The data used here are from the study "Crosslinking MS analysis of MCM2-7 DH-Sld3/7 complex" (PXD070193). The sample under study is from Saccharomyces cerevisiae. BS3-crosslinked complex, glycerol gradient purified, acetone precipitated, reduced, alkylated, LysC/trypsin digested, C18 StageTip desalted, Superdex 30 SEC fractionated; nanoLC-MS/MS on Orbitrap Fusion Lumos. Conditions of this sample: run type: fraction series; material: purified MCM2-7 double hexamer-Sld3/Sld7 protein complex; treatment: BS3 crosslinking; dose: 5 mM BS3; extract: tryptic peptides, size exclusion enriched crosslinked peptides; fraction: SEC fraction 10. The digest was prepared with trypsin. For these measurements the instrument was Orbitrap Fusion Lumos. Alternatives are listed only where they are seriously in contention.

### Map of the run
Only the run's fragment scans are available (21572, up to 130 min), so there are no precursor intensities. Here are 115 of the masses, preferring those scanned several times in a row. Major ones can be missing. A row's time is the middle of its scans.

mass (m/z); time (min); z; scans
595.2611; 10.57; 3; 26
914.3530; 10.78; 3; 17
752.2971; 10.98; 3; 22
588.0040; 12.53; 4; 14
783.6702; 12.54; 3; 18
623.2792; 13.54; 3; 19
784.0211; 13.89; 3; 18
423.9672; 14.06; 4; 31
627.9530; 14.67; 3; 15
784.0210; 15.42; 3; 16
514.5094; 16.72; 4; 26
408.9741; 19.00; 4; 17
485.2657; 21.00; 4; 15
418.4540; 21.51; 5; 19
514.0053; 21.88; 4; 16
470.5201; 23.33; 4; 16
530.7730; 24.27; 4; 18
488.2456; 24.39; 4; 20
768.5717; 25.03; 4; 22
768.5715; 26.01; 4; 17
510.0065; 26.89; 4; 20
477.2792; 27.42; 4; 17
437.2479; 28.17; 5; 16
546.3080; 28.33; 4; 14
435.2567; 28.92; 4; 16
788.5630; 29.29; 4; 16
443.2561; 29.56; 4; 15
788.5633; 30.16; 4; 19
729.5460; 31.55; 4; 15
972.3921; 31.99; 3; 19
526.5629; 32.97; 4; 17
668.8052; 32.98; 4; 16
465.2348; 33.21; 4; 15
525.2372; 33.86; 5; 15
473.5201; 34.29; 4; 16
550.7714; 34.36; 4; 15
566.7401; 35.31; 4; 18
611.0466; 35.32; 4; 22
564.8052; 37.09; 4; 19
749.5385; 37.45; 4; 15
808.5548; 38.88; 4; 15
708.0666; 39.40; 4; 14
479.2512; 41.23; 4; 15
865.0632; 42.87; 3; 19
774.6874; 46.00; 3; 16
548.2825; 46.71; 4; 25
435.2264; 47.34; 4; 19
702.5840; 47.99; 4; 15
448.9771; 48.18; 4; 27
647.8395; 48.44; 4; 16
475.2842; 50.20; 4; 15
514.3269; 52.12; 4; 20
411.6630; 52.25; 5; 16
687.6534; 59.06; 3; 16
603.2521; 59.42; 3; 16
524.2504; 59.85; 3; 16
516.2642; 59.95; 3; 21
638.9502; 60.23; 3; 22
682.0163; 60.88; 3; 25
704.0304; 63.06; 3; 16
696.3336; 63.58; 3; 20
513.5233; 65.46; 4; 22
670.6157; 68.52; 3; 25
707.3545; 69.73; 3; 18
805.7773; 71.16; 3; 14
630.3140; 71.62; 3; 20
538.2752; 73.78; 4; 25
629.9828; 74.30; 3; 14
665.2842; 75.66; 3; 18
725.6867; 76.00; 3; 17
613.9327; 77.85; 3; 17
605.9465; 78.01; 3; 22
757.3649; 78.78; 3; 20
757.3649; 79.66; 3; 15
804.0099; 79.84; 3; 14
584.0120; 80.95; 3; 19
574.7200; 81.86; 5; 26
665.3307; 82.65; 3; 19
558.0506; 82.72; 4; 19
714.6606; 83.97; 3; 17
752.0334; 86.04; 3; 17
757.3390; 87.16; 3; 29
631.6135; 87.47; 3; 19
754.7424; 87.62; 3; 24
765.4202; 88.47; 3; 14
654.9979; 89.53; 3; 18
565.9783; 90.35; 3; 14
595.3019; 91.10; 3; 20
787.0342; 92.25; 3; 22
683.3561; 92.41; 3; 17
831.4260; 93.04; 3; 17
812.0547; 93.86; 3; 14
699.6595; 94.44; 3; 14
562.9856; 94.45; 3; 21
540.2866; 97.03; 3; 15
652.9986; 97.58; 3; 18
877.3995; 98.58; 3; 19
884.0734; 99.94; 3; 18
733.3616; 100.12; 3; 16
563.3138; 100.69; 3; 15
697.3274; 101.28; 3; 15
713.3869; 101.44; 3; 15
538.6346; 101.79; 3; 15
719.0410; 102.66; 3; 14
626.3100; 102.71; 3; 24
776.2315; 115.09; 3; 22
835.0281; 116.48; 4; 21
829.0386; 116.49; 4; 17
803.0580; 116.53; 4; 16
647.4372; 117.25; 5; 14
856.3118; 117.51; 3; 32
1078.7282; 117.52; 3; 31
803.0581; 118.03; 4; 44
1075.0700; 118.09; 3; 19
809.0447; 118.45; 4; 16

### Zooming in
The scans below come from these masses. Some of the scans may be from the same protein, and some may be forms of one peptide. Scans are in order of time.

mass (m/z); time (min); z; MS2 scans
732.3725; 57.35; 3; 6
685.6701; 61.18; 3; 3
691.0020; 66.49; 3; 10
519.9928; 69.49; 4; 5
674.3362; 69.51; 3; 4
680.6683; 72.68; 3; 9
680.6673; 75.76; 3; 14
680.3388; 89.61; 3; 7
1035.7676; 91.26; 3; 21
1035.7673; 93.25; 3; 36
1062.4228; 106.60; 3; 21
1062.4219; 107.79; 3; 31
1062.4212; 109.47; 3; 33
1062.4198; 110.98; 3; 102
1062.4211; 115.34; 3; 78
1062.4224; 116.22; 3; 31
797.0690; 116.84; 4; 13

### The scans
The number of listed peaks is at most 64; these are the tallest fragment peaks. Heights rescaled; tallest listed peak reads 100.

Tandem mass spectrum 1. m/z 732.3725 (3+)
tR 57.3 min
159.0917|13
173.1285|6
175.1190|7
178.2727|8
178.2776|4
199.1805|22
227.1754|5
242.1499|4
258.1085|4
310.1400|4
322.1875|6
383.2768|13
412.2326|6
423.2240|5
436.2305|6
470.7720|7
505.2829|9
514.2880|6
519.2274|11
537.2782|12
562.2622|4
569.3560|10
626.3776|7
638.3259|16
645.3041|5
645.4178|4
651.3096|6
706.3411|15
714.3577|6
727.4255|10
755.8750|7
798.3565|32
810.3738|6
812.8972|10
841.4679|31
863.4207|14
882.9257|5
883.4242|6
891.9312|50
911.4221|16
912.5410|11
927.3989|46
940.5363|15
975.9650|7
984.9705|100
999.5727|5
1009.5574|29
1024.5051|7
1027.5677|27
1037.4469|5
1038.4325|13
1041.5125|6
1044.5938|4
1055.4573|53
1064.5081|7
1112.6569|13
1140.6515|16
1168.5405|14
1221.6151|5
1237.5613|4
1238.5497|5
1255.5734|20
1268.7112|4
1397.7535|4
Fragment assignments:
175.12,y_1
322.19,y_2
436.23,y_3
537.28,y_4
638.33,y_5
798.36,y_6
927.40,y_7
1055.46,y_8
1168.54,y_9
1255.57,y_10
383.28,b_3
569.36,b_4
626.38,b_5
727.43,b_6
841.47,b_7
940.54,b_8
470.77,b_8^2+
1027.57,b_9
514.29,b_9^2+
1140.65,b_10
1268.71,b_11
1397.75,b_12
1037.45,y_8-H2O
1038.43,y_8-NH3
519.23,y_8-H2O^2+
1237.56,y_10-H2O
1238.55,y_10-NH3
412.23,b_7-H2O^2+
1009.56,b_9-H2O
505.28,b_9-H2O^2+
912.54,a_8
999.57,a_9
1112.66,a_10
199.18,II-CO internal
227.18,II internal
242.15,IQ internal
258.11,QE internal
159.09,immonium W
Shortlist:
* RIIWGTNVSIQEC[Carbamidomethyl]TTNFR	99%
Protein: DNA replication licensing factor MCM4 (MCM4, P30665)

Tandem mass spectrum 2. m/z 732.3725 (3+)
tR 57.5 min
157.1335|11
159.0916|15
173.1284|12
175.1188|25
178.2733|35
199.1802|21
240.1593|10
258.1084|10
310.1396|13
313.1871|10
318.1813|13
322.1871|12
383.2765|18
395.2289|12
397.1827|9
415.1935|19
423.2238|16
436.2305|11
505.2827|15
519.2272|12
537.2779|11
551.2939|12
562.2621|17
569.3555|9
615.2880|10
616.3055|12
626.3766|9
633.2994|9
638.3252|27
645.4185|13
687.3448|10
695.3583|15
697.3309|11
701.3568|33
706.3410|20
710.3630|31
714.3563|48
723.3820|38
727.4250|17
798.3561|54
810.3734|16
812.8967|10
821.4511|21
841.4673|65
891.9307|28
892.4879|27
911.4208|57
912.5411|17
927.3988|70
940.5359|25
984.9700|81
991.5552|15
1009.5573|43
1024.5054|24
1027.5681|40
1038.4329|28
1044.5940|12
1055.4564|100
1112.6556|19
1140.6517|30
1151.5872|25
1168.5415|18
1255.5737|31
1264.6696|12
Same precursor as scan 1 and at about the same time. The peaks in common include scan 1's y_3, y_4, y_5, y_6, y_7, y_8, y_9 and y_10.
Fragment assignments:
175.12,y_1
322.19,y_2
436.23,y_3
537.28,y_4
638.33,y_5
798.36,y_6
927.40,y_7
1055.46,y_8
1168.54,y_9
1255.57,y_10
383.28,b_3
569.36,b_4
626.38,b_5
727.43,b_6
841.47,b_7
940.54,b_8
1027.57,b_9
1140.65,b_10
1038.43,y_8-NH3
519.23,y_8-H2O^2+
1009.56,b_9-H2O
505.28,b_9-H2O^2+
912.54,a_8
1112.66,a_10
258.11,QE internal
159.09,immonium W
Shortlist:
* RIIWGTNVSIQEC[Carbamidomethyl]TTNFR	99%
Protein: DNA replication licensing factor MCM4 (MCM4, P30665)

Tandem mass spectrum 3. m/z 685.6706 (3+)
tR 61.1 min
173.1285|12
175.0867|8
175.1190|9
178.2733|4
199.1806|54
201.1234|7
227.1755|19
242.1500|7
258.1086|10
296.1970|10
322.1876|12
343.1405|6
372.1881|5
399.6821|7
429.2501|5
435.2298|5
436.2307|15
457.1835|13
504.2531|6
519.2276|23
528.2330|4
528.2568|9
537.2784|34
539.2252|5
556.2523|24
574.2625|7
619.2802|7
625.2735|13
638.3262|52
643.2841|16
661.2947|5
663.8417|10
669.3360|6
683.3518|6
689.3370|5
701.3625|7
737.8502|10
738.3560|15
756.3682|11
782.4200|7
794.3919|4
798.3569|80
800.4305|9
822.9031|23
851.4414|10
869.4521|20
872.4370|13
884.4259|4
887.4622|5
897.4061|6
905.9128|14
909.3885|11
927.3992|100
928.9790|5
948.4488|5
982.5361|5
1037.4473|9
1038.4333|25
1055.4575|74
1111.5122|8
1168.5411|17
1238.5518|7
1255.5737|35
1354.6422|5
Relative to scan 1, the neutral mass is about 140.11 Da lighter. Shared peaks include scan 1's y_3, y_4, y_5, y_6, y_7, y_8, y_9 and y_10. Moved by the same mass: that scan's b_4 to 429.25 (b_3 here), b_7 to 701.36 (b_6 here), b_8 to 800.43 (b_7 here), b_9 to 887.46 (b_8 here).
Fragment assignments:
175.12,y_1
322.19,y_2
436.23,y_3
537.28,y_4
638.33,y_5
798.36,y_6
399.68,y_6^2+
927.40,y_7
1055.46,y_8
528.23,y_8^2+
1168.54,y_9
1255.57,y_10
1354.64,y_11
227.18,b_2
429.25,b_3
701.36,b_6
800.43,b_7
887.46,b_8
909.39,y_7-H2O
1037.45,y_8-H2O
1038.43,y_8-NH3
519.23,y_8-H2O^2+
1238.55,y_10-NH3
619.28,y_10-H2O^2+
905.91,y_15-H2O^2+
683.35,b_6-H2O
782.42,b_7-H2O
869.45,b_8-H2O
982.54,b_9-H2O
199.18,a_2
173.13,SI-CO internal
201.12,SI internal
242.15,IQ internal
258.11,QE internal
372.19,GTNV internal
Shortlist:
* IIW[Oxidation]GTNVSIQEC[Carbamidomethyl]TTNFR	90%
Protein: DNA replication licensing factor MCM4 (MCM4, P30665)

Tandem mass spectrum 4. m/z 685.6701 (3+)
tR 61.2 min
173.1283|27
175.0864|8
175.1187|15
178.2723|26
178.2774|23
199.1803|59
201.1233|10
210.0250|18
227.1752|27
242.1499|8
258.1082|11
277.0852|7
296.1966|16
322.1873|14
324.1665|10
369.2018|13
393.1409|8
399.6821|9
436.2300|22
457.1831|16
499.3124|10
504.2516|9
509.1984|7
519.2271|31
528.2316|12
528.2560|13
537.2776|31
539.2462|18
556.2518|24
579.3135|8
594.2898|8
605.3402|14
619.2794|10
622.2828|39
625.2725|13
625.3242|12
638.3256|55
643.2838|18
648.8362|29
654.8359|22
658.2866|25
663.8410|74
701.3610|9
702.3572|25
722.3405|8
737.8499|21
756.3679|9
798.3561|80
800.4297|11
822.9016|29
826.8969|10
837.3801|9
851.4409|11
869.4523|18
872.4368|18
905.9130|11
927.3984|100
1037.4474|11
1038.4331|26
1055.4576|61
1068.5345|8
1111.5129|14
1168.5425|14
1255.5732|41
The same precursor as scan 3 and at about the same time. Shared peaks include scan 3's y_5, y_6, y_6^2+, y_7, y_8, y_8^2+, y_9 and y_10.
Fragment assignments:
175.12,y_1
322.19,y_2
436.23,y_3
537.28,y_4
638.33,y_5
798.36,y_6
399.68,y_6^2+
927.40,y_7
1055.46,y_8
528.23,y_8^2+
1168.54,y_9
1255.57,y_10
227.18,b_2
701.36,b_6
800.43,b_7
1037.45,y_8-H2O
1038.43,y_8-NH3
519.23,y_8-H2O^2+
619.28,y_10-H2O^2+
905.91,y_15-H2O^2+
869.45,b_8-H2O
199.18,a_2
173.13,SI-CO internal
201.12,SI internal
242.15,IQ internal
258.11,QE internal
Shortlist:
* IIW[Oxidation]GTNVSIQEC[Carbamidomethyl]TTNFR	70%
* anything else	30%
Protein: DNA replication licensing factor MCM4 (MCM4, P30665), if the peptide is right

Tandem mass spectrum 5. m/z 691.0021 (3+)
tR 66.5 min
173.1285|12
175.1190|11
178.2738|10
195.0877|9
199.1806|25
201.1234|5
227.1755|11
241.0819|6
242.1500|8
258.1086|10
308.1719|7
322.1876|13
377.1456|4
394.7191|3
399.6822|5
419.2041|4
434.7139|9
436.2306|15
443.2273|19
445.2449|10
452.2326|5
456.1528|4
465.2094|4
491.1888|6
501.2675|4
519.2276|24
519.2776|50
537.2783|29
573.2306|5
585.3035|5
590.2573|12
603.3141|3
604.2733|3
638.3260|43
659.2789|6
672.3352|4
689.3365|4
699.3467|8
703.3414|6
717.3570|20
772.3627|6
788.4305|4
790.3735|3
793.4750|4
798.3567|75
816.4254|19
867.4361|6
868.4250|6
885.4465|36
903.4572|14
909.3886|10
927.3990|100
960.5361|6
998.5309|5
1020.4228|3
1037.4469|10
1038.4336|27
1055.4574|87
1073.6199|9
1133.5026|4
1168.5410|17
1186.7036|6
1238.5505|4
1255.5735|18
Compared with scan 3, this peptide measures about 15.99 Da heavier. Recurring here: that scan's y_4, y_5, y_6, y_6^2+, y_7, y_8, y_9 and y_10. Moved by the same mass: scan 3's b_3 to 445.24, b_6 to 717.36, b_7 to 816.43, b_8 to 903.46.
Fragment assignments:
175.12,y_1
322.19,y_2
436.23,y_3
537.28,y_4
638.33,y_5
798.36,y_6
399.68,y_6^2+
927.40,y_7
1055.46,y_8
1168.54,y_9
1255.57,y_10
227.18,b_2
445.24,b_3
603.31,b_5
717.36,b_6
816.43,b_7
903.46,b_8
419.20,y_3-NH3
909.39,y_7-H2O
1037.45,y_8-H2O
1038.43,y_8-NH3
519.23,y_8-H2O^2+
1238.55,y_10-NH3
585.30,b_5-H2O
699.35,b_6-H2O
885.45,b_8-H2O
998.53,b_9-H2O
199.18,a_2
788.43,a_7
173.13,SI-CO internal
201.12,SI internal
242.15,IQ internal
258.11,QE internal
377.15,W[Dioxidation]GT internal
491.19,W[Dioxidation]GTN internal
Shortlist:
* IIW[Dioxidation]GTNVSIQEC[Carbamidomethyl]TTNFR	90%
Protein: DNA replication licensing factor MCM4 (MCM4, P30665)

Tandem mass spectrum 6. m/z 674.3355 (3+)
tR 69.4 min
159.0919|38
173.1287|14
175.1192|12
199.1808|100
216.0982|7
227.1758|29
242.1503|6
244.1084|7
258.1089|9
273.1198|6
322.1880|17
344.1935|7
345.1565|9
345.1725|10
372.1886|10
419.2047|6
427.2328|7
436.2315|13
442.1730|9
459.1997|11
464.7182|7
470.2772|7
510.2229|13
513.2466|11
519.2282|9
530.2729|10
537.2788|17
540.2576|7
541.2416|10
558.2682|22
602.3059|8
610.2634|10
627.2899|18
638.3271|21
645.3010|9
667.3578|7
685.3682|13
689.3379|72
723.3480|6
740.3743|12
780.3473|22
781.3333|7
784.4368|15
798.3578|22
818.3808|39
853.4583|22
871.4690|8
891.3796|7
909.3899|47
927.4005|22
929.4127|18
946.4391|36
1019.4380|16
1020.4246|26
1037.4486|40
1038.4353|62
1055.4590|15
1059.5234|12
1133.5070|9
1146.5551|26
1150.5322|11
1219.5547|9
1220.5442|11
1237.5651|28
Fragment assignments: no ion series assigned
Shortlist: unassigned

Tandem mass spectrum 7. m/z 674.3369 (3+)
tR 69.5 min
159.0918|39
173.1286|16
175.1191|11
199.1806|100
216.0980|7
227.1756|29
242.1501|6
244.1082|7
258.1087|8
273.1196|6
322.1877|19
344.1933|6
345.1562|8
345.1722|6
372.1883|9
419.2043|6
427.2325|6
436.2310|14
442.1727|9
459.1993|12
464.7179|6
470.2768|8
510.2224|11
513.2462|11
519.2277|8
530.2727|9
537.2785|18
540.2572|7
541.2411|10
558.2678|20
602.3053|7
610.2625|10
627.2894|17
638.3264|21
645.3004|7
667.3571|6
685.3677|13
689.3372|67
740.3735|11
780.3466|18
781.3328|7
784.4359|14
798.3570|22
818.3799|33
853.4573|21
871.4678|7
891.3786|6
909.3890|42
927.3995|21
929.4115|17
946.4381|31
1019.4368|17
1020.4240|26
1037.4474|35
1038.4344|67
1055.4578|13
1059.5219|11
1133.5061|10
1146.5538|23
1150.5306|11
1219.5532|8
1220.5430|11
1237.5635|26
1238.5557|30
Fragment assignments: no ion series assigned
Shortlist: no reliable match

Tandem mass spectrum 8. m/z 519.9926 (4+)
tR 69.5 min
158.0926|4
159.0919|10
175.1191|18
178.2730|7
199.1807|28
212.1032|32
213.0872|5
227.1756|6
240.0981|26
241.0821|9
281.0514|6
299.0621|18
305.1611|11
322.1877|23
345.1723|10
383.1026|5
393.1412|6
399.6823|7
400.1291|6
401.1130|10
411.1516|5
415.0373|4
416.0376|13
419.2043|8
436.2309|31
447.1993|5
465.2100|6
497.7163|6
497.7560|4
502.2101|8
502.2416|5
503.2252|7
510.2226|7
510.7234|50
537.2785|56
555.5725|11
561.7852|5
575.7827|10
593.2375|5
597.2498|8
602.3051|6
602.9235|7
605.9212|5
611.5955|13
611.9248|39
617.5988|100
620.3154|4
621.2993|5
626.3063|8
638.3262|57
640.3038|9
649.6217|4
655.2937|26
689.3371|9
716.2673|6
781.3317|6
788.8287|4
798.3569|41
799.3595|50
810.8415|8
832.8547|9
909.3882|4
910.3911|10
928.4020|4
Relative to scan 5, the neutral mass is about 5.96 Da heavier. Recurring here: that scan's b_2, y_1, y_2, y_3, y_4, y_5, y_6 and y_6^2+.
Fragment assignments:
175.12,y_1
322.19,y_2
436.23,y_3
537.28,y_4
638.33,y_5
798.36,y_6
399.68,y_6^2+
832.85,y_14^2+
227.18,b_2
158.09,y_1-NH3
305.16,y_2-NH3
419.20,y_3-NH3
620.32,y_5-H2O
621.30,y_5-NH3
781.33,y_6-NH3
199.18,a_2
159.09,immonium W
Shortlist:
* IIWGTNVSIQEC[Carbamidomethyl]TTNFR + a calcium ion in place of two protons (+37.947 Da) (site open)	90%
Protein: DNA replication licensing factor MCM4 (MCM4, P30665)

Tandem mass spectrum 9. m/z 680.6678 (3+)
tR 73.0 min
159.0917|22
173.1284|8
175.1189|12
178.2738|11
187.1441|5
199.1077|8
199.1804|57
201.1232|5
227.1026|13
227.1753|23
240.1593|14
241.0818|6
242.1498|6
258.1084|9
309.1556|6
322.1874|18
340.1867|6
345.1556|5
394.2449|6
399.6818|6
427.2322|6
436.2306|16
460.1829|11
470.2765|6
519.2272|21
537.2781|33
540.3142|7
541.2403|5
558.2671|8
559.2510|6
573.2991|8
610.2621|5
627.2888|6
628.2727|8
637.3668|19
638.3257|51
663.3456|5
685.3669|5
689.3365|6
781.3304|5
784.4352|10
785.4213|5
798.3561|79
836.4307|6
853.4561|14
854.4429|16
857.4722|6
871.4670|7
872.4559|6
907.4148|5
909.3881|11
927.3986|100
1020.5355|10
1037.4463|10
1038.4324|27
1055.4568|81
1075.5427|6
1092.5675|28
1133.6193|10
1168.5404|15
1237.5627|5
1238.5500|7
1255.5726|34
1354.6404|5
Relative to scan 3, this peptide measures about 15.01 Da lighter. The peaks in common include scan 3's y_5, y_6, y_6^2+, y_7, y_8, y_9, y_10 and y_11. Shifted by that mass: scan 3's b_7 to 785.42, b_8 to 872.46.
Fragment assignments:
175.12,y_1
322.19,y_2
436.23,y_3
537.28,y_4
638.33,y_5
798.36,y_6
399.68,y_6^2+
927.40,y_7
1055.46,y_8
1168.54,y_9
1255.57,y_10
1354.64,y_11
907.41,y_15^2+
227.18,b_2
470.28,b_4
785.42,b_7
872.46,b_8
781.33,y_6-NH3
909.39,y_7-H2O
1037.45,y_8-H2O
1038.43,y_8-NH3
519.23,y_8-H2O^2+
1237.56,y_10-H2O
1238.55,y_10-NH3
854.44,b_8-H2O
199.18,a_2
173.13,SI-CO internal
201.12,SI internal
242.15,IQ internal
258.11,QE internal
345.16,WGT internal
460.18,WGTN[Deamidated] internal
159.09,immonium W
Shortlist:
* IIWGTN[Deamidated]VSIQEC[Carbamidomethyl]TTNFR	50%
* IIWGTNVSIQEC[Carbamidomethyl]TTNFR selected as M+1	40%
The 1 Da shift has two readings: isotope or deamidation.
Protein: DNA replication licensing factor MCM4 (MCM4, P30665)

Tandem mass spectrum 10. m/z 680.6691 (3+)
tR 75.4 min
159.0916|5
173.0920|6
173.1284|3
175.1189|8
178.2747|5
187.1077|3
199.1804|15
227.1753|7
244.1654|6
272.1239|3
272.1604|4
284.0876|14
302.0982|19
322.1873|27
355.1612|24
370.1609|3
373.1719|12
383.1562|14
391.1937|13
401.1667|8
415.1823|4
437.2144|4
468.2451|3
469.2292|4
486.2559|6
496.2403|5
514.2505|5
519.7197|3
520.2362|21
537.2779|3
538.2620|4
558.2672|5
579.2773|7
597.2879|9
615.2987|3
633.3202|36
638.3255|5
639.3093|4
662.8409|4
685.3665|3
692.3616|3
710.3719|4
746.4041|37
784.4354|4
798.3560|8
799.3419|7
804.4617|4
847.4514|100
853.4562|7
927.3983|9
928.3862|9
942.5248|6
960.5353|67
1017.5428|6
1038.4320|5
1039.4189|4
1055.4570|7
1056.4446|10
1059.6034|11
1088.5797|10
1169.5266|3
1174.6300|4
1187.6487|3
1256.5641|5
Compared with scan 3, the neutral mass is about 15.00 Da lighter. Shared peaks include scan 3's b_2, y_1 and y_2.
Fragment assignments:
175.12,y_1
322.19,y_2
437.21,y_3
538.26,y_4
639.31,y_5
799.34,y_6
928.39,y_7
1056.44,y_8
1169.53,y_9
1256.56,y_10
227.18,b_2
685.37,b_6
784.44,b_7
1038.43,y_8-H2O
1039.42,y_8-NH3
519.72,y_8-H2O^2+
853.46,b_8-H2O
199.18,a_2
159.09,immonium W
Shortlist:
* IIWGTNVSIQEC[Carbamidomethyl]TTN[Deamidated]FR	95%
Protein: DNA replication licensing factor MCM4 (MCM4, P30665)

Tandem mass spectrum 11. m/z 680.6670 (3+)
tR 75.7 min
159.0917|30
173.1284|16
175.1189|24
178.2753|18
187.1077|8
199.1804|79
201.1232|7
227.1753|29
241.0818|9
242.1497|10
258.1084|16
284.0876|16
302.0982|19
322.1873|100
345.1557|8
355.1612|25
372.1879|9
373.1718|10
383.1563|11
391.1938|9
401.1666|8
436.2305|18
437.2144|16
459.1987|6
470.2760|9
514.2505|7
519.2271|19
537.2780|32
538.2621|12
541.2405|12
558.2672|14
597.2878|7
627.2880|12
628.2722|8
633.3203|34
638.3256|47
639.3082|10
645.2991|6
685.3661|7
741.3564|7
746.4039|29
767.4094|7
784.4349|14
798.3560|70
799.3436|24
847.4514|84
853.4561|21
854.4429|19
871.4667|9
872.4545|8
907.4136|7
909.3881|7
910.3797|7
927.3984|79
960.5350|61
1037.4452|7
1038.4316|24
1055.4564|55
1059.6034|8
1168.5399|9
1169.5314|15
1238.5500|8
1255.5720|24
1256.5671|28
Fragment assignments: no ion series assigned
Shortlist: no reliable match

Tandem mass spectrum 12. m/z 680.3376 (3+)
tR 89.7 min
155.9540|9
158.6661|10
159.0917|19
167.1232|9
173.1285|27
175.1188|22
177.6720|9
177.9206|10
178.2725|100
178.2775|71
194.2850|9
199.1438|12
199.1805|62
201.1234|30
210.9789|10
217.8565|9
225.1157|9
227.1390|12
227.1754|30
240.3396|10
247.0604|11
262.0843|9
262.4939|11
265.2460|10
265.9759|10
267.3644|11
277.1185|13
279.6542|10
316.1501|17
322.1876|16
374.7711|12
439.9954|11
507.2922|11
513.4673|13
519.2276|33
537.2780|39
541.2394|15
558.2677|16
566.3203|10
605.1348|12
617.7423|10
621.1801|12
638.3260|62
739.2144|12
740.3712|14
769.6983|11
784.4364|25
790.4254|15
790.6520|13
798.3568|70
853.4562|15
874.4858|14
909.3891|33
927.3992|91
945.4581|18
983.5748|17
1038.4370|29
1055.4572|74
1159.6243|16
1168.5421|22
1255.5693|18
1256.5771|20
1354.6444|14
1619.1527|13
Against scan 10, this peptide measures about 0.99 Da lighter. Recurring here: that scan's b_2, b_7, y_1 and y_2. Moved by the same mass: that scan's y_4 to 537.28, y_5 to 638.33, y_6 to 798.36, y_7 to 927.40, y_8 to 1055.46.
Fragment assignments:
175.12,y_1
322.19,y_2
537.28,y_4
638.33,y_5
798.36,y_6
927.40,y_7
1055.46,y_8
1168.54,y_9
1255.57,y_10
1354.64,y_11
227.18,b_2
784.44,b_7
909.39,y_7-H2O
1038.44,y_8-NH3
519.23,y_8-H2O^2+
853.46,b_8-H2O
199.18,a_2
173.13,SI-CO internal
201.12,SI internal
262.08,C[Carbamidomethyl]T internal
159.09,immonium W
1256.58,y_10 iso1
Shortlist:
* IIWGTNVSIQEC[Carbamidomethyl]TTNFR	99%
Protein: DNA replication licensing factor MCM4 (MCM4, P30665)

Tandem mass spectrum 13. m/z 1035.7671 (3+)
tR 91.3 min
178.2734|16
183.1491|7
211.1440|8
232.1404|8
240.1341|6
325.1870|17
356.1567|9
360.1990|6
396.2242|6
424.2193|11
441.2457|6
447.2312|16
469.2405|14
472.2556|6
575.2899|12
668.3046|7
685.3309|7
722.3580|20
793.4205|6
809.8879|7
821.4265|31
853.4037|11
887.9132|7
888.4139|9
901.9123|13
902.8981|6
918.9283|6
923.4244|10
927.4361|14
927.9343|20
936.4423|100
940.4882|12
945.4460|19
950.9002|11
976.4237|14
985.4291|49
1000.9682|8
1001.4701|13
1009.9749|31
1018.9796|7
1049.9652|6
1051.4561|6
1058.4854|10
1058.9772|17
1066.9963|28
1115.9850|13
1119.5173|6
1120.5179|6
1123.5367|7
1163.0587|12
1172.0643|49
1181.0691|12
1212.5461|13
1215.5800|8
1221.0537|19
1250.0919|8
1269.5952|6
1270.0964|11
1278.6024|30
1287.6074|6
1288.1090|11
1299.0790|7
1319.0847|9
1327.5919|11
Fragment assignments:
232.14,y_2
360.20,y_3
447.23,y_4
575.29,y_5
722.36,y_6
821.43,y_7
1119.52,y_10-H3PO4
809.89,y_14-H3PO4^2+
853.40,y_15-H3PO4^2+
985.43,y_17-H3PO4^2+
1115.99,y_19-H3PO4^2+
1221.05,y_21-H3PO4^2+
469.24,b_6-H3PO4
793.42,b_9-H3PO4
940.49,b_10-H3PO4
325.19,PLN internal
472.26,PLNF internal
1120.52,y_10-H3PO4 iso1
Shortlist:
* AAIGSS[Phospho]PLNFPS[Phospho]SSQRQNS[Phospho]DVFQSQGR	55%
* AAIGS[Phospho]SPLNFPS[Phospho]SSQRQNS[Phospho]DVFQSQGR	15%
* AAIGSS[Phospho]PLNFPS[Phospho]SS[Phospho]QRQNSDVFQSQGR	15%
* AAIGSS[Phospho]PLNFPSS[Phospho]SQRQNS[Phospho]DVFQSQGR	5%
The doubt is over which residue is modified.
Protein: DNA replication licensing factor MCM4 (MCM4, P30665)

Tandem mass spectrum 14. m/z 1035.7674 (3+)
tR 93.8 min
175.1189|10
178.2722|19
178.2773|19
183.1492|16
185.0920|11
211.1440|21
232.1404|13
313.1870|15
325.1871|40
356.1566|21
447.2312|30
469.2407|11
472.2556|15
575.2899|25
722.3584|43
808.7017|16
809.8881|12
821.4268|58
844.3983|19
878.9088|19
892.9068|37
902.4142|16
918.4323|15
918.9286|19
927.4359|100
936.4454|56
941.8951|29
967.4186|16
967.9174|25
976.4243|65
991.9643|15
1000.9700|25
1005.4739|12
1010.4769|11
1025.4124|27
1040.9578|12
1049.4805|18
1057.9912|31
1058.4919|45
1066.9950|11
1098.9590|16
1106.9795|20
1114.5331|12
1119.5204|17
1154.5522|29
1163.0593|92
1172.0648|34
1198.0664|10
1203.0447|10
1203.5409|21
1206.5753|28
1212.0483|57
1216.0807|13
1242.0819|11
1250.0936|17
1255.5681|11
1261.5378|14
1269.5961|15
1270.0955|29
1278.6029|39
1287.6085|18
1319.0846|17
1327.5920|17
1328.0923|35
Fragment assignments:
175.12,y_1
232.14,y_2
447.23,y_4
575.29,y_5
722.36,y_6
821.43,y_7
936.45,y_8
313.19,b_4
1005.47,y_9-H3PO4
1119.52,y_10-H3PO4
809.89,y_14-H3PO4^2+
1025.41,y_17-H3PO4^2+
469.24,b_6-H2O
325.19,PLN internal
472.26,PLNF internal
Shortlist:
* AAIGSSPLNFPS[Phospho]S[Phospho]SQRQNS[Phospho]DVFQSQGR	70%
* AAIGSSPLNFPS[Phospho]SS[Phospho]QRQNS[Phospho]DVFQSQGR	5%
* AAIGSS[Phospho]PLNFPS[Phospho]SSQRQNS[Phospho]DVFQSQGR	5%
* anything else	20%
The doubt is over which residue is modified.
Protein: DNA replication licensing factor MCM4 (MCM4, P30665), if the peptide is right

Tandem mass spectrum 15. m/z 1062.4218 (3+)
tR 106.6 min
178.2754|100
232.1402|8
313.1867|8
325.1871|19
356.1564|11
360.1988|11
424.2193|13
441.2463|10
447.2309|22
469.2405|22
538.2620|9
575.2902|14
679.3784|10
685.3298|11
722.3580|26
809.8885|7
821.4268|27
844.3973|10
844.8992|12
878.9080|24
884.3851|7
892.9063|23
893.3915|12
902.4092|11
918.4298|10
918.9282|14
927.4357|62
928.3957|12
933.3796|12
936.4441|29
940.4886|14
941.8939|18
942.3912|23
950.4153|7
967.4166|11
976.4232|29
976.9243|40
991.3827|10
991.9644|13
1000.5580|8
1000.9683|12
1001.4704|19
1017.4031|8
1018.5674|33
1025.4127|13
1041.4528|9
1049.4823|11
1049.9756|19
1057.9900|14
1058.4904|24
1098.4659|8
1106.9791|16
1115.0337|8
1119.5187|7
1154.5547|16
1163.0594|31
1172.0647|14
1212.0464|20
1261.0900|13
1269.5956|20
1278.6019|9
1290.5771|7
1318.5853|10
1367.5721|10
Fragment assignments:
232.14,y_2
360.20,y_3
447.23,y_4
575.29,y_5
722.36,y_6
821.43,y_7
313.19,b_4
1119.52,y_10-H3PO4
809.89,y_14-H3PO4^2+
893.39,y_15-H3PO4^2+
1025.41,y_17-H3PO4^2+
469.24,b_6-H3PO4
679.38,b_8-H3PO4
940.49,b_10-H3PO4
325.19,PLN internal
Shortlist:
* AAIGSS[Phospho]PLNFPS[Phospho]S[Phospho]SQRQNS[Phospho]DVFQSQGR	60%
* AAIGS[Phospho]SPLNFPS[Phospho]S[Phospho]SQRQNS[Phospho]DVFQSQGR	20%
* AAIGSS[Phospho]PLNFPS[Phospho]S[Phospho]S[Phospho]QRQNSDVFQSQGR	5%
The doubt is over which residue is modified.
Protein: DNA replication licensing factor MCM4 (MCM4, P30665)

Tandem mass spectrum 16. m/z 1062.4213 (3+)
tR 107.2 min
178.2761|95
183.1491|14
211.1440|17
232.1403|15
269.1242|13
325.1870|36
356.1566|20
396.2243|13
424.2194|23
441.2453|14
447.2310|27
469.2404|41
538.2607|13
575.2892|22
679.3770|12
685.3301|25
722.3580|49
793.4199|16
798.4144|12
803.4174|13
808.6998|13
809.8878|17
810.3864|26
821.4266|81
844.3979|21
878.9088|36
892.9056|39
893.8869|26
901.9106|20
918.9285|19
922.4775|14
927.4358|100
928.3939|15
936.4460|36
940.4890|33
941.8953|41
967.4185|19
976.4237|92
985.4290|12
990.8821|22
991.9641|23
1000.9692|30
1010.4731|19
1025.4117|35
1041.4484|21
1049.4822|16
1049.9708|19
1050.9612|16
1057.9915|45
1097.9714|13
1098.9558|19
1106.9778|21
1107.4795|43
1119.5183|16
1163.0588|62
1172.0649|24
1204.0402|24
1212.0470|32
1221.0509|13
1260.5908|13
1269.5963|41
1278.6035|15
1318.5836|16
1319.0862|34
Fragment assignments:
232.14,y_2
447.23,y_4
575.29,y_5
722.36,y_6
821.43,y_7
936.45,y_8
803.42,y_7-H2O
1119.52,y_10-H3PO4
809.89,y_14-H3PO4^2+
1025.41,y_17-H3PO4^2+
1098.96,y_18-H3PO4^2+
469.24,b_6-H3PO4
679.38,b_8-H3PO4
793.42,b_9-H3PO4
940.49,b_10-H3PO4
325.19,PLN internal
810.39,y_14-H3PO4^2+ iso1
Shortlist:
* AAIGSS[Phospho]PLNFPS[Phospho]S[Phospho]SQRQNS[Phospho]DVFQSQGR	40%
* AAIGS[Phospho]SPLNFPS[Phospho]S[Phospho]SQRQNS[Phospho]DVFQSQGR	25%
* AAIGSS[Phospho]PLNFPS[Phospho]S[Phospho]S[Phospho]QRQNSDVFQSQGR	5%
* anything else	30%
The doubt is over which residue is modified.
Protein: DNA replication licensing factor MCM4 (MCM4, P30665), if the peptide is right

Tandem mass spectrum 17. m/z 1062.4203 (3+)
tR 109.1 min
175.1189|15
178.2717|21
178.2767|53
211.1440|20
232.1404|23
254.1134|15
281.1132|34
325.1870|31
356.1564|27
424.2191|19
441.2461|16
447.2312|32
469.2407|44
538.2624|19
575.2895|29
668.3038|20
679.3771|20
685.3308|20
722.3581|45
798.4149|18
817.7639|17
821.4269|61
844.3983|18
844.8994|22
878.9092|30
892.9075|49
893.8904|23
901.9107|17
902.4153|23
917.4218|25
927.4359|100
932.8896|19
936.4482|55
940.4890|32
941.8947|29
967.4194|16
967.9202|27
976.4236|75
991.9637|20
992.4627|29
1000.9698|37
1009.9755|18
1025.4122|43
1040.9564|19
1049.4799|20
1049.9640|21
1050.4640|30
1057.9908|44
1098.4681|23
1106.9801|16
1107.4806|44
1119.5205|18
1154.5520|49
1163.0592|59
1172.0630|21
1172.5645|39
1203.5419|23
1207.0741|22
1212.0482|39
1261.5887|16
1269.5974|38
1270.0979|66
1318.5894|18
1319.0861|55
Fragment assignments:
175.12,y_1
232.14,y_2
447.23,y_4
575.29,y_5
722.36,y_6
821.43,y_7
936.45,y_8
1119.52,y_10-H3PO4
1025.41,y_17-H3PO4^2+
469.24,b_6-H3PO4
679.38,b_8-H3PO4
940.49,b_10-H3PO4
325.19,PLN internal
Shortlist:
* AAIGSS[Phospho]PLNFPS[Phospho]S[Phospho]SQRQNS[Phospho]DVFQSQGR	20%
* AAIGSS[Phospho]PLNFPS[Phospho]SS[Phospho]QRQNS[Phospho]DVFQSQGR	20%
* AAIGSS[Phospho]PLNFPSS[Phospho]S[Phospho]QRQNS[Phospho]DVFQSQGR	15%
* AAIGS[Phospho]SPLNFPS[Phospho]S[Phospho]SQRQNS[Phospho]DVFQSQGR	10%
* anything else	35%
The doubt is over which residue is modified.
Protein: DNA replication licensing factor MCM4 (MCM4, P30665), if the peptide is right

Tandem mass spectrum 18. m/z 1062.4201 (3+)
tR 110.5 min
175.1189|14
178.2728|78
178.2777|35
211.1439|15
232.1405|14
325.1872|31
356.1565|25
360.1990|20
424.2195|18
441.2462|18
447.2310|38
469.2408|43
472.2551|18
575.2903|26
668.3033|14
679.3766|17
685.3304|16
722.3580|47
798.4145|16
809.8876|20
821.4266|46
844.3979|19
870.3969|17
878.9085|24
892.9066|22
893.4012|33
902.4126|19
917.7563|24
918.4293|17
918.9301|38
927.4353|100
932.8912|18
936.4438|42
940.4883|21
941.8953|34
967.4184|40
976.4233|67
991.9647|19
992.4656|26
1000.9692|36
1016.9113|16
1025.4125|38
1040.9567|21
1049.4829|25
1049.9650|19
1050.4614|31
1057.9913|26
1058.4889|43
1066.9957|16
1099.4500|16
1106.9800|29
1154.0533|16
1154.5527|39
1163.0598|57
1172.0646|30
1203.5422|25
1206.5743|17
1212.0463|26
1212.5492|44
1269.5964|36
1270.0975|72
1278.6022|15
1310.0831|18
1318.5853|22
Fragment assignments:
175.12,y_1
232.14,y_2
360.20,y_3
447.23,y_4
575.29,y_5
722.36,y_6
821.43,y_7
809.89,y_14-H3PO4^2+
1025.41,y_17-H3PO4^2+
469.24,b_6-H3PO4
679.38,b_8-H3PO4
940.49,b_10-H3PO4
325.19,PLN internal
472.26,PLNF internal
Shortlist:
* AAIGSS[Phospho]PLNFPS[Phospho]S[Phospho]S[Phospho]QRQNSDVFQSQGR	35%
* AAIGSS[Phospho]PLNFPS[Phospho]S[Phospho]SQRQNS[Phospho]DVFQSQGR	25%
* AAIGS[Phospho]SPLNFPS[Phospho]S[Phospho]S[Phospho]QRQNSDVFQSQGR	20%
* AAIGS[Phospho]SPLNFPS[Phospho]S[Phospho]SQRQNS[Phospho]DVFQSQGR	15%
The doubt is over which residue is modified.
Protein: DNA replication licensing factor MCM4 (MCM4, P30665)

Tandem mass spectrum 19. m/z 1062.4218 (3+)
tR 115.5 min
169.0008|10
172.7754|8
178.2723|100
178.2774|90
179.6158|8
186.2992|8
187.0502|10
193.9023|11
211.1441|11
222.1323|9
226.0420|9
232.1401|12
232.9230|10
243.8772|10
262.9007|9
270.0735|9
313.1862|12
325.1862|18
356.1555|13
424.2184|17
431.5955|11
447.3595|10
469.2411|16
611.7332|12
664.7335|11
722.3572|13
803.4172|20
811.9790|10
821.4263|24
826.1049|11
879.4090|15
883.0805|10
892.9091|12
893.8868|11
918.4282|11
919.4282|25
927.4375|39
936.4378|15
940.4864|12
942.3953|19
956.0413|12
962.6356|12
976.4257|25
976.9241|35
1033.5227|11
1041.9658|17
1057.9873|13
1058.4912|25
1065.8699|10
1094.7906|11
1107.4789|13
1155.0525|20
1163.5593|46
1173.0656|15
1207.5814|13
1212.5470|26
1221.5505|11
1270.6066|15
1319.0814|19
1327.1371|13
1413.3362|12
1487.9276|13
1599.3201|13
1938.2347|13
Fragment assignments:
232.14,y_2
722.36,y_6
821.43,y_7
313.19,b_4
803.42,y_7-H2O
919.43,y_8-NH3
469.24,b_6-H3PO4
940.49,b_10-H3PO4
Shortlist:
* AAIGSS[Phospho]PLNFPS[Phospho]SS[Phospho]QRQNS[Phospho]DVFQSQGR	20%
* AAIGSS[Phospho]PLNFPS[Phospho]S[Phospho]SQRQNS[Phospho]DVFQSQGR	20%
* AAIGSS[Phospho]PLNFPS[Phospho]S[Phospho]S[Phospho]QRQNSDVFQSQGR	15%
* AAIGSS[Phospho]PLNFPSS[Phospho]S[Phospho]QRQNS[Phospho]DVFQSQGR	10%
* anything else	35%
The doubt is over which residue is modified.
Protein: DNA replication licensing factor MCM4 (MCM4, P30665), if the peptide is right

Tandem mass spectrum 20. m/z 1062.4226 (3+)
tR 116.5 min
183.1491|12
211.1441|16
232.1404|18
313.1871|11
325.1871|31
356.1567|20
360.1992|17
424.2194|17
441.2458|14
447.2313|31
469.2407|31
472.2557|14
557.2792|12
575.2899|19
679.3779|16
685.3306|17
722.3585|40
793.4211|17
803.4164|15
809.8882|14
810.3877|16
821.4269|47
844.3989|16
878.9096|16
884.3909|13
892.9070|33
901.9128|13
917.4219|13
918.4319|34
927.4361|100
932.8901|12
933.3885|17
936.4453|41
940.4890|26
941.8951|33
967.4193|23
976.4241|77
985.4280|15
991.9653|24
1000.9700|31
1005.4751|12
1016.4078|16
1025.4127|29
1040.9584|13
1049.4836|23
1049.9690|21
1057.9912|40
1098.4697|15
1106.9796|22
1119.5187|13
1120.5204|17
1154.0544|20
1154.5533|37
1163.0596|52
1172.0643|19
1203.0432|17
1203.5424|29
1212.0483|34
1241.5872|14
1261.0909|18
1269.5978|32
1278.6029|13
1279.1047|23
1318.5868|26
Fragment assignments:
232.14,y_2
360.20,y_3
447.23,y_4
575.29,y_5
722.36,y_6
821.43,y_7
936.45,y_8
313.19,b_4
557.28,y_5-H2O
803.42,y_7-H2O
1005.48,y_9-H3PO4
1119.52,y_10-H3PO4
809.89,y_14-H3PO4^2+
1025.41,y_17-H3PO4^2+
469.24,b_6-H3PO4
679.38,b_8-H3PO4
793.42,b_9-H3PO4
940.49,b_10-H3PO4
325.19,PLN internal
472.26,PLNF internal
810.39,y_14-H3PO4^2+ iso1
1120.52,y_10-H3PO4 iso1
Shortlist:
* AAIGSS[Phospho]PLNFPS[Phospho]S[Phospho]SQRQNS[Phospho]DVFQSQGR	55%
* AAIGS[Phospho]SPLNFPS[Phospho]S[Phospho]SQRQNS[Phospho]DVFQSQGR	25%
* AAIGSS[Phospho]PLNFPS[Phospho]SS[Phospho]QRQNS[Phospho]DVFQSQGR	5%
* anything else	15%
The doubt is over which residue is modified.
Protein: DNA replication licensing factor MCM4 (MCM4, P30665)

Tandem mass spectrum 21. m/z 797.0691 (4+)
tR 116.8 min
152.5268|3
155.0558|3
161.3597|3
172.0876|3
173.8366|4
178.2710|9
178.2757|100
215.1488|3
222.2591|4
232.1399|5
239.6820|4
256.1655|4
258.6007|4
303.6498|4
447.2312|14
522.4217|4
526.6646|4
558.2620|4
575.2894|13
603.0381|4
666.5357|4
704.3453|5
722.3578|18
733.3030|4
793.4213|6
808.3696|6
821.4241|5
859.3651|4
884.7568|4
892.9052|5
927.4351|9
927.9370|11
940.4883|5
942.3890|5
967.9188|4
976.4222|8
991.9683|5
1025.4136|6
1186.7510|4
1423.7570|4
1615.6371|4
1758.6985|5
Fragment assignments:
232.14,y_2
447.23,y_4
575.29,y_5
722.36,y_6
821.42,y_7
256.17,b_3
172.09,y_3-NH3^2+
558.26,y_5-NH3
704.35,y_6-H2O
1025.41,y_17-H3PO4^2+
793.42,b_9-H3PO4
940.49,b_10-H3PO4
Shortlist:
* AAIGSS[Phospho]PLNFPS[Phospho]S[Phospho]SQRQNS[Phospho]DVFQSQGR	25%
* AAIGSS[Phospho]PLNFPS[Phospho]SS[Phospho]QRQNS[Phospho]DVFQSQGR	20%
* AAIGSS[Phospho]PLNFPS[Phospho]S[Phospho]S[Phospho]QRQNSDVFQSQGR	15%
* AAIGS[Phospho]SPLNFPS[Phospho]S[Phospho]SQRQNS[Phospho]DVFQSQGR	5%
* anything else	35%
The doubt is over which residue is modified.
Protein: DNA replication licensing factor MCM4 (MCM4, P30665), if the peptide is right

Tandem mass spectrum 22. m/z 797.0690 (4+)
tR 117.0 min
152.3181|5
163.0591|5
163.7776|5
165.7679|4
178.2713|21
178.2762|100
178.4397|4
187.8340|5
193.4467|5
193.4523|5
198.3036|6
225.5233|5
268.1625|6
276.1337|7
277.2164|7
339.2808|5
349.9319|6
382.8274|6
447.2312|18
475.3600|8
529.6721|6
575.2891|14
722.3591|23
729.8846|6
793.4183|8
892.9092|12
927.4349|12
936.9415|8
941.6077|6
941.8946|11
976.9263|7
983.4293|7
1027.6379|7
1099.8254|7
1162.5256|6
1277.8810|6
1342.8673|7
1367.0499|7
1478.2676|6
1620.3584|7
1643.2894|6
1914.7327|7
Fragment assignments:
447.23,y_4
575.29,y_5
722.36,y_6
793.42,b_9-H3PO4
Shortlist:
* AAIGSS[Phospho]PLNFPS[Phospho]S[Phospho]SQRQNS[Phospho]DVFQSQGR	10%
* AAIGSS[Phospho]PLNFPS[Phospho]SS[Phospho]QRQNS[Phospho]DVFQSQGR	10%
* AAIGSS[Phospho]PLNFPSS[Phospho]S[Phospho]QRQNS[Phospho]DVFQSQGR	10%
* AAIGSS[Phospho]PLNFPS[Phospho]S[Phospho]S[Phospho]QRQNSDVFQSQGR	5%
* anything else	65%
The doubt is over which residue is modified.
Protein: DNA replication licensing factor MCM4 (MCM4, P30665), if the peptide is right

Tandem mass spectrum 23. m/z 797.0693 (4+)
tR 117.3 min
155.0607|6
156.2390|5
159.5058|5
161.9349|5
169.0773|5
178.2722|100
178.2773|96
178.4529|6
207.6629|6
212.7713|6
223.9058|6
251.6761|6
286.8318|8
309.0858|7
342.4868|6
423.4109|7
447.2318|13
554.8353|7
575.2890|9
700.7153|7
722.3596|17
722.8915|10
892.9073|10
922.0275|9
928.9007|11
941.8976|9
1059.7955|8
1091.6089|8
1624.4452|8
Fragment assignments: no ion series assigned
Shortlist: not identified

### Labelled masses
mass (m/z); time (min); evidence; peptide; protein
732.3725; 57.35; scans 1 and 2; RIIWGTNVSIQEC[Carbamidomethyl]TTNFR; MCM4
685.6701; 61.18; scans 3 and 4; IIW[Oxidation]GTNVSIQEC[Carbamidomethyl]TTNFR; MCM4
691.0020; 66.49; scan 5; IIW[Dioxidation]GTNVSIQEC[Carbamidomethyl]TTNFR; MCM4
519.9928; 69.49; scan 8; IIWGTNVSIQEC[Carbamidomethyl]TTNFR, carrying a calcium ion in place of two protons (+37.947 Da) at an undetermined site; MCM4
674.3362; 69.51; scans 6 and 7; no label; -
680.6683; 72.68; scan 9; IIWGTN[Deamidated]VSIQEC[Carbamidomethyl]TTNFR (uncertain); MCM4
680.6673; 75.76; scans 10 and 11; IIWGTNVSIQEC[Carbamidomethyl]TTN[Deamidated]FR; MCM4
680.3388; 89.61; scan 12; IIWGTNVSIQEC[Carbamidomethyl]TTNFR; MCM4
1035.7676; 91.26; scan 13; AAIGSS[Phospho]PLNFPS[Phospho]SSQRQNS[Phospho]DVFQSQGR (site uncertain); MCM4
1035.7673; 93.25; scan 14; AAIGSSPLNFPS[Phospho]S[Phospho]SQRQNS[Phospho]DVFQSQGR (uncertain); MCM4, if the peptide is right
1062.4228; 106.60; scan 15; AAIGSS[Phospho]PLNFPS[Phospho]S[Phospho]SQRQNS[Phospho]DVFQSQGR (site uncertain); MCM4
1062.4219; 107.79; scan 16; AAIGSS[Phospho]PLNFPS[Phospho]S[Phospho]SQRQNS[Phospho]DVFQSQGR (only a guess); MCM4, if the peptide is right
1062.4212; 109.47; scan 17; AAIGSS[Phospho]PLNFPS[Phospho]S[Phospho]SQRQNS[Phospho]DVFQSQGR (only a guess); MCM4, if the peptide is right
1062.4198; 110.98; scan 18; AAIGSS[Phospho]PLNFPS[Phospho]S[Phospho]S[Phospho]QRQNSDVFQSQGR (site uncertain); MCM4
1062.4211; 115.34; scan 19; AAIGSS[Phospho]PLNFPS[Phospho]SS[Phospho]QRQNS[Phospho]DVFQSQGR (only a guess); MCM4, if the peptide is right
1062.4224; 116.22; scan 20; AAIGSS[Phospho]PLNFPS[Phospho]S[Phospho]SQRQNS[Phospho]DVFQSQGR (site uncertain); MCM4
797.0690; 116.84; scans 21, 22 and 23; AAIGSS[Phospho]PLNFPS[Phospho]S[Phospho]SQRQNS[Phospho]DVFQSQGR (only a guess); MCM4, if the peptide is right

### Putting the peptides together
- Scans 1, 2, 3, 5, 8, 9, 10, 12, 13, 15, 18 and 20: 3 peptides of DNA replication licensing factor MCM4 (MCM4, P30665). These scans cover residues 64-90 and 178-195 of its 933 residues. Scans 4, 14, 16, 17, 19, 21 and 22 may belong here too.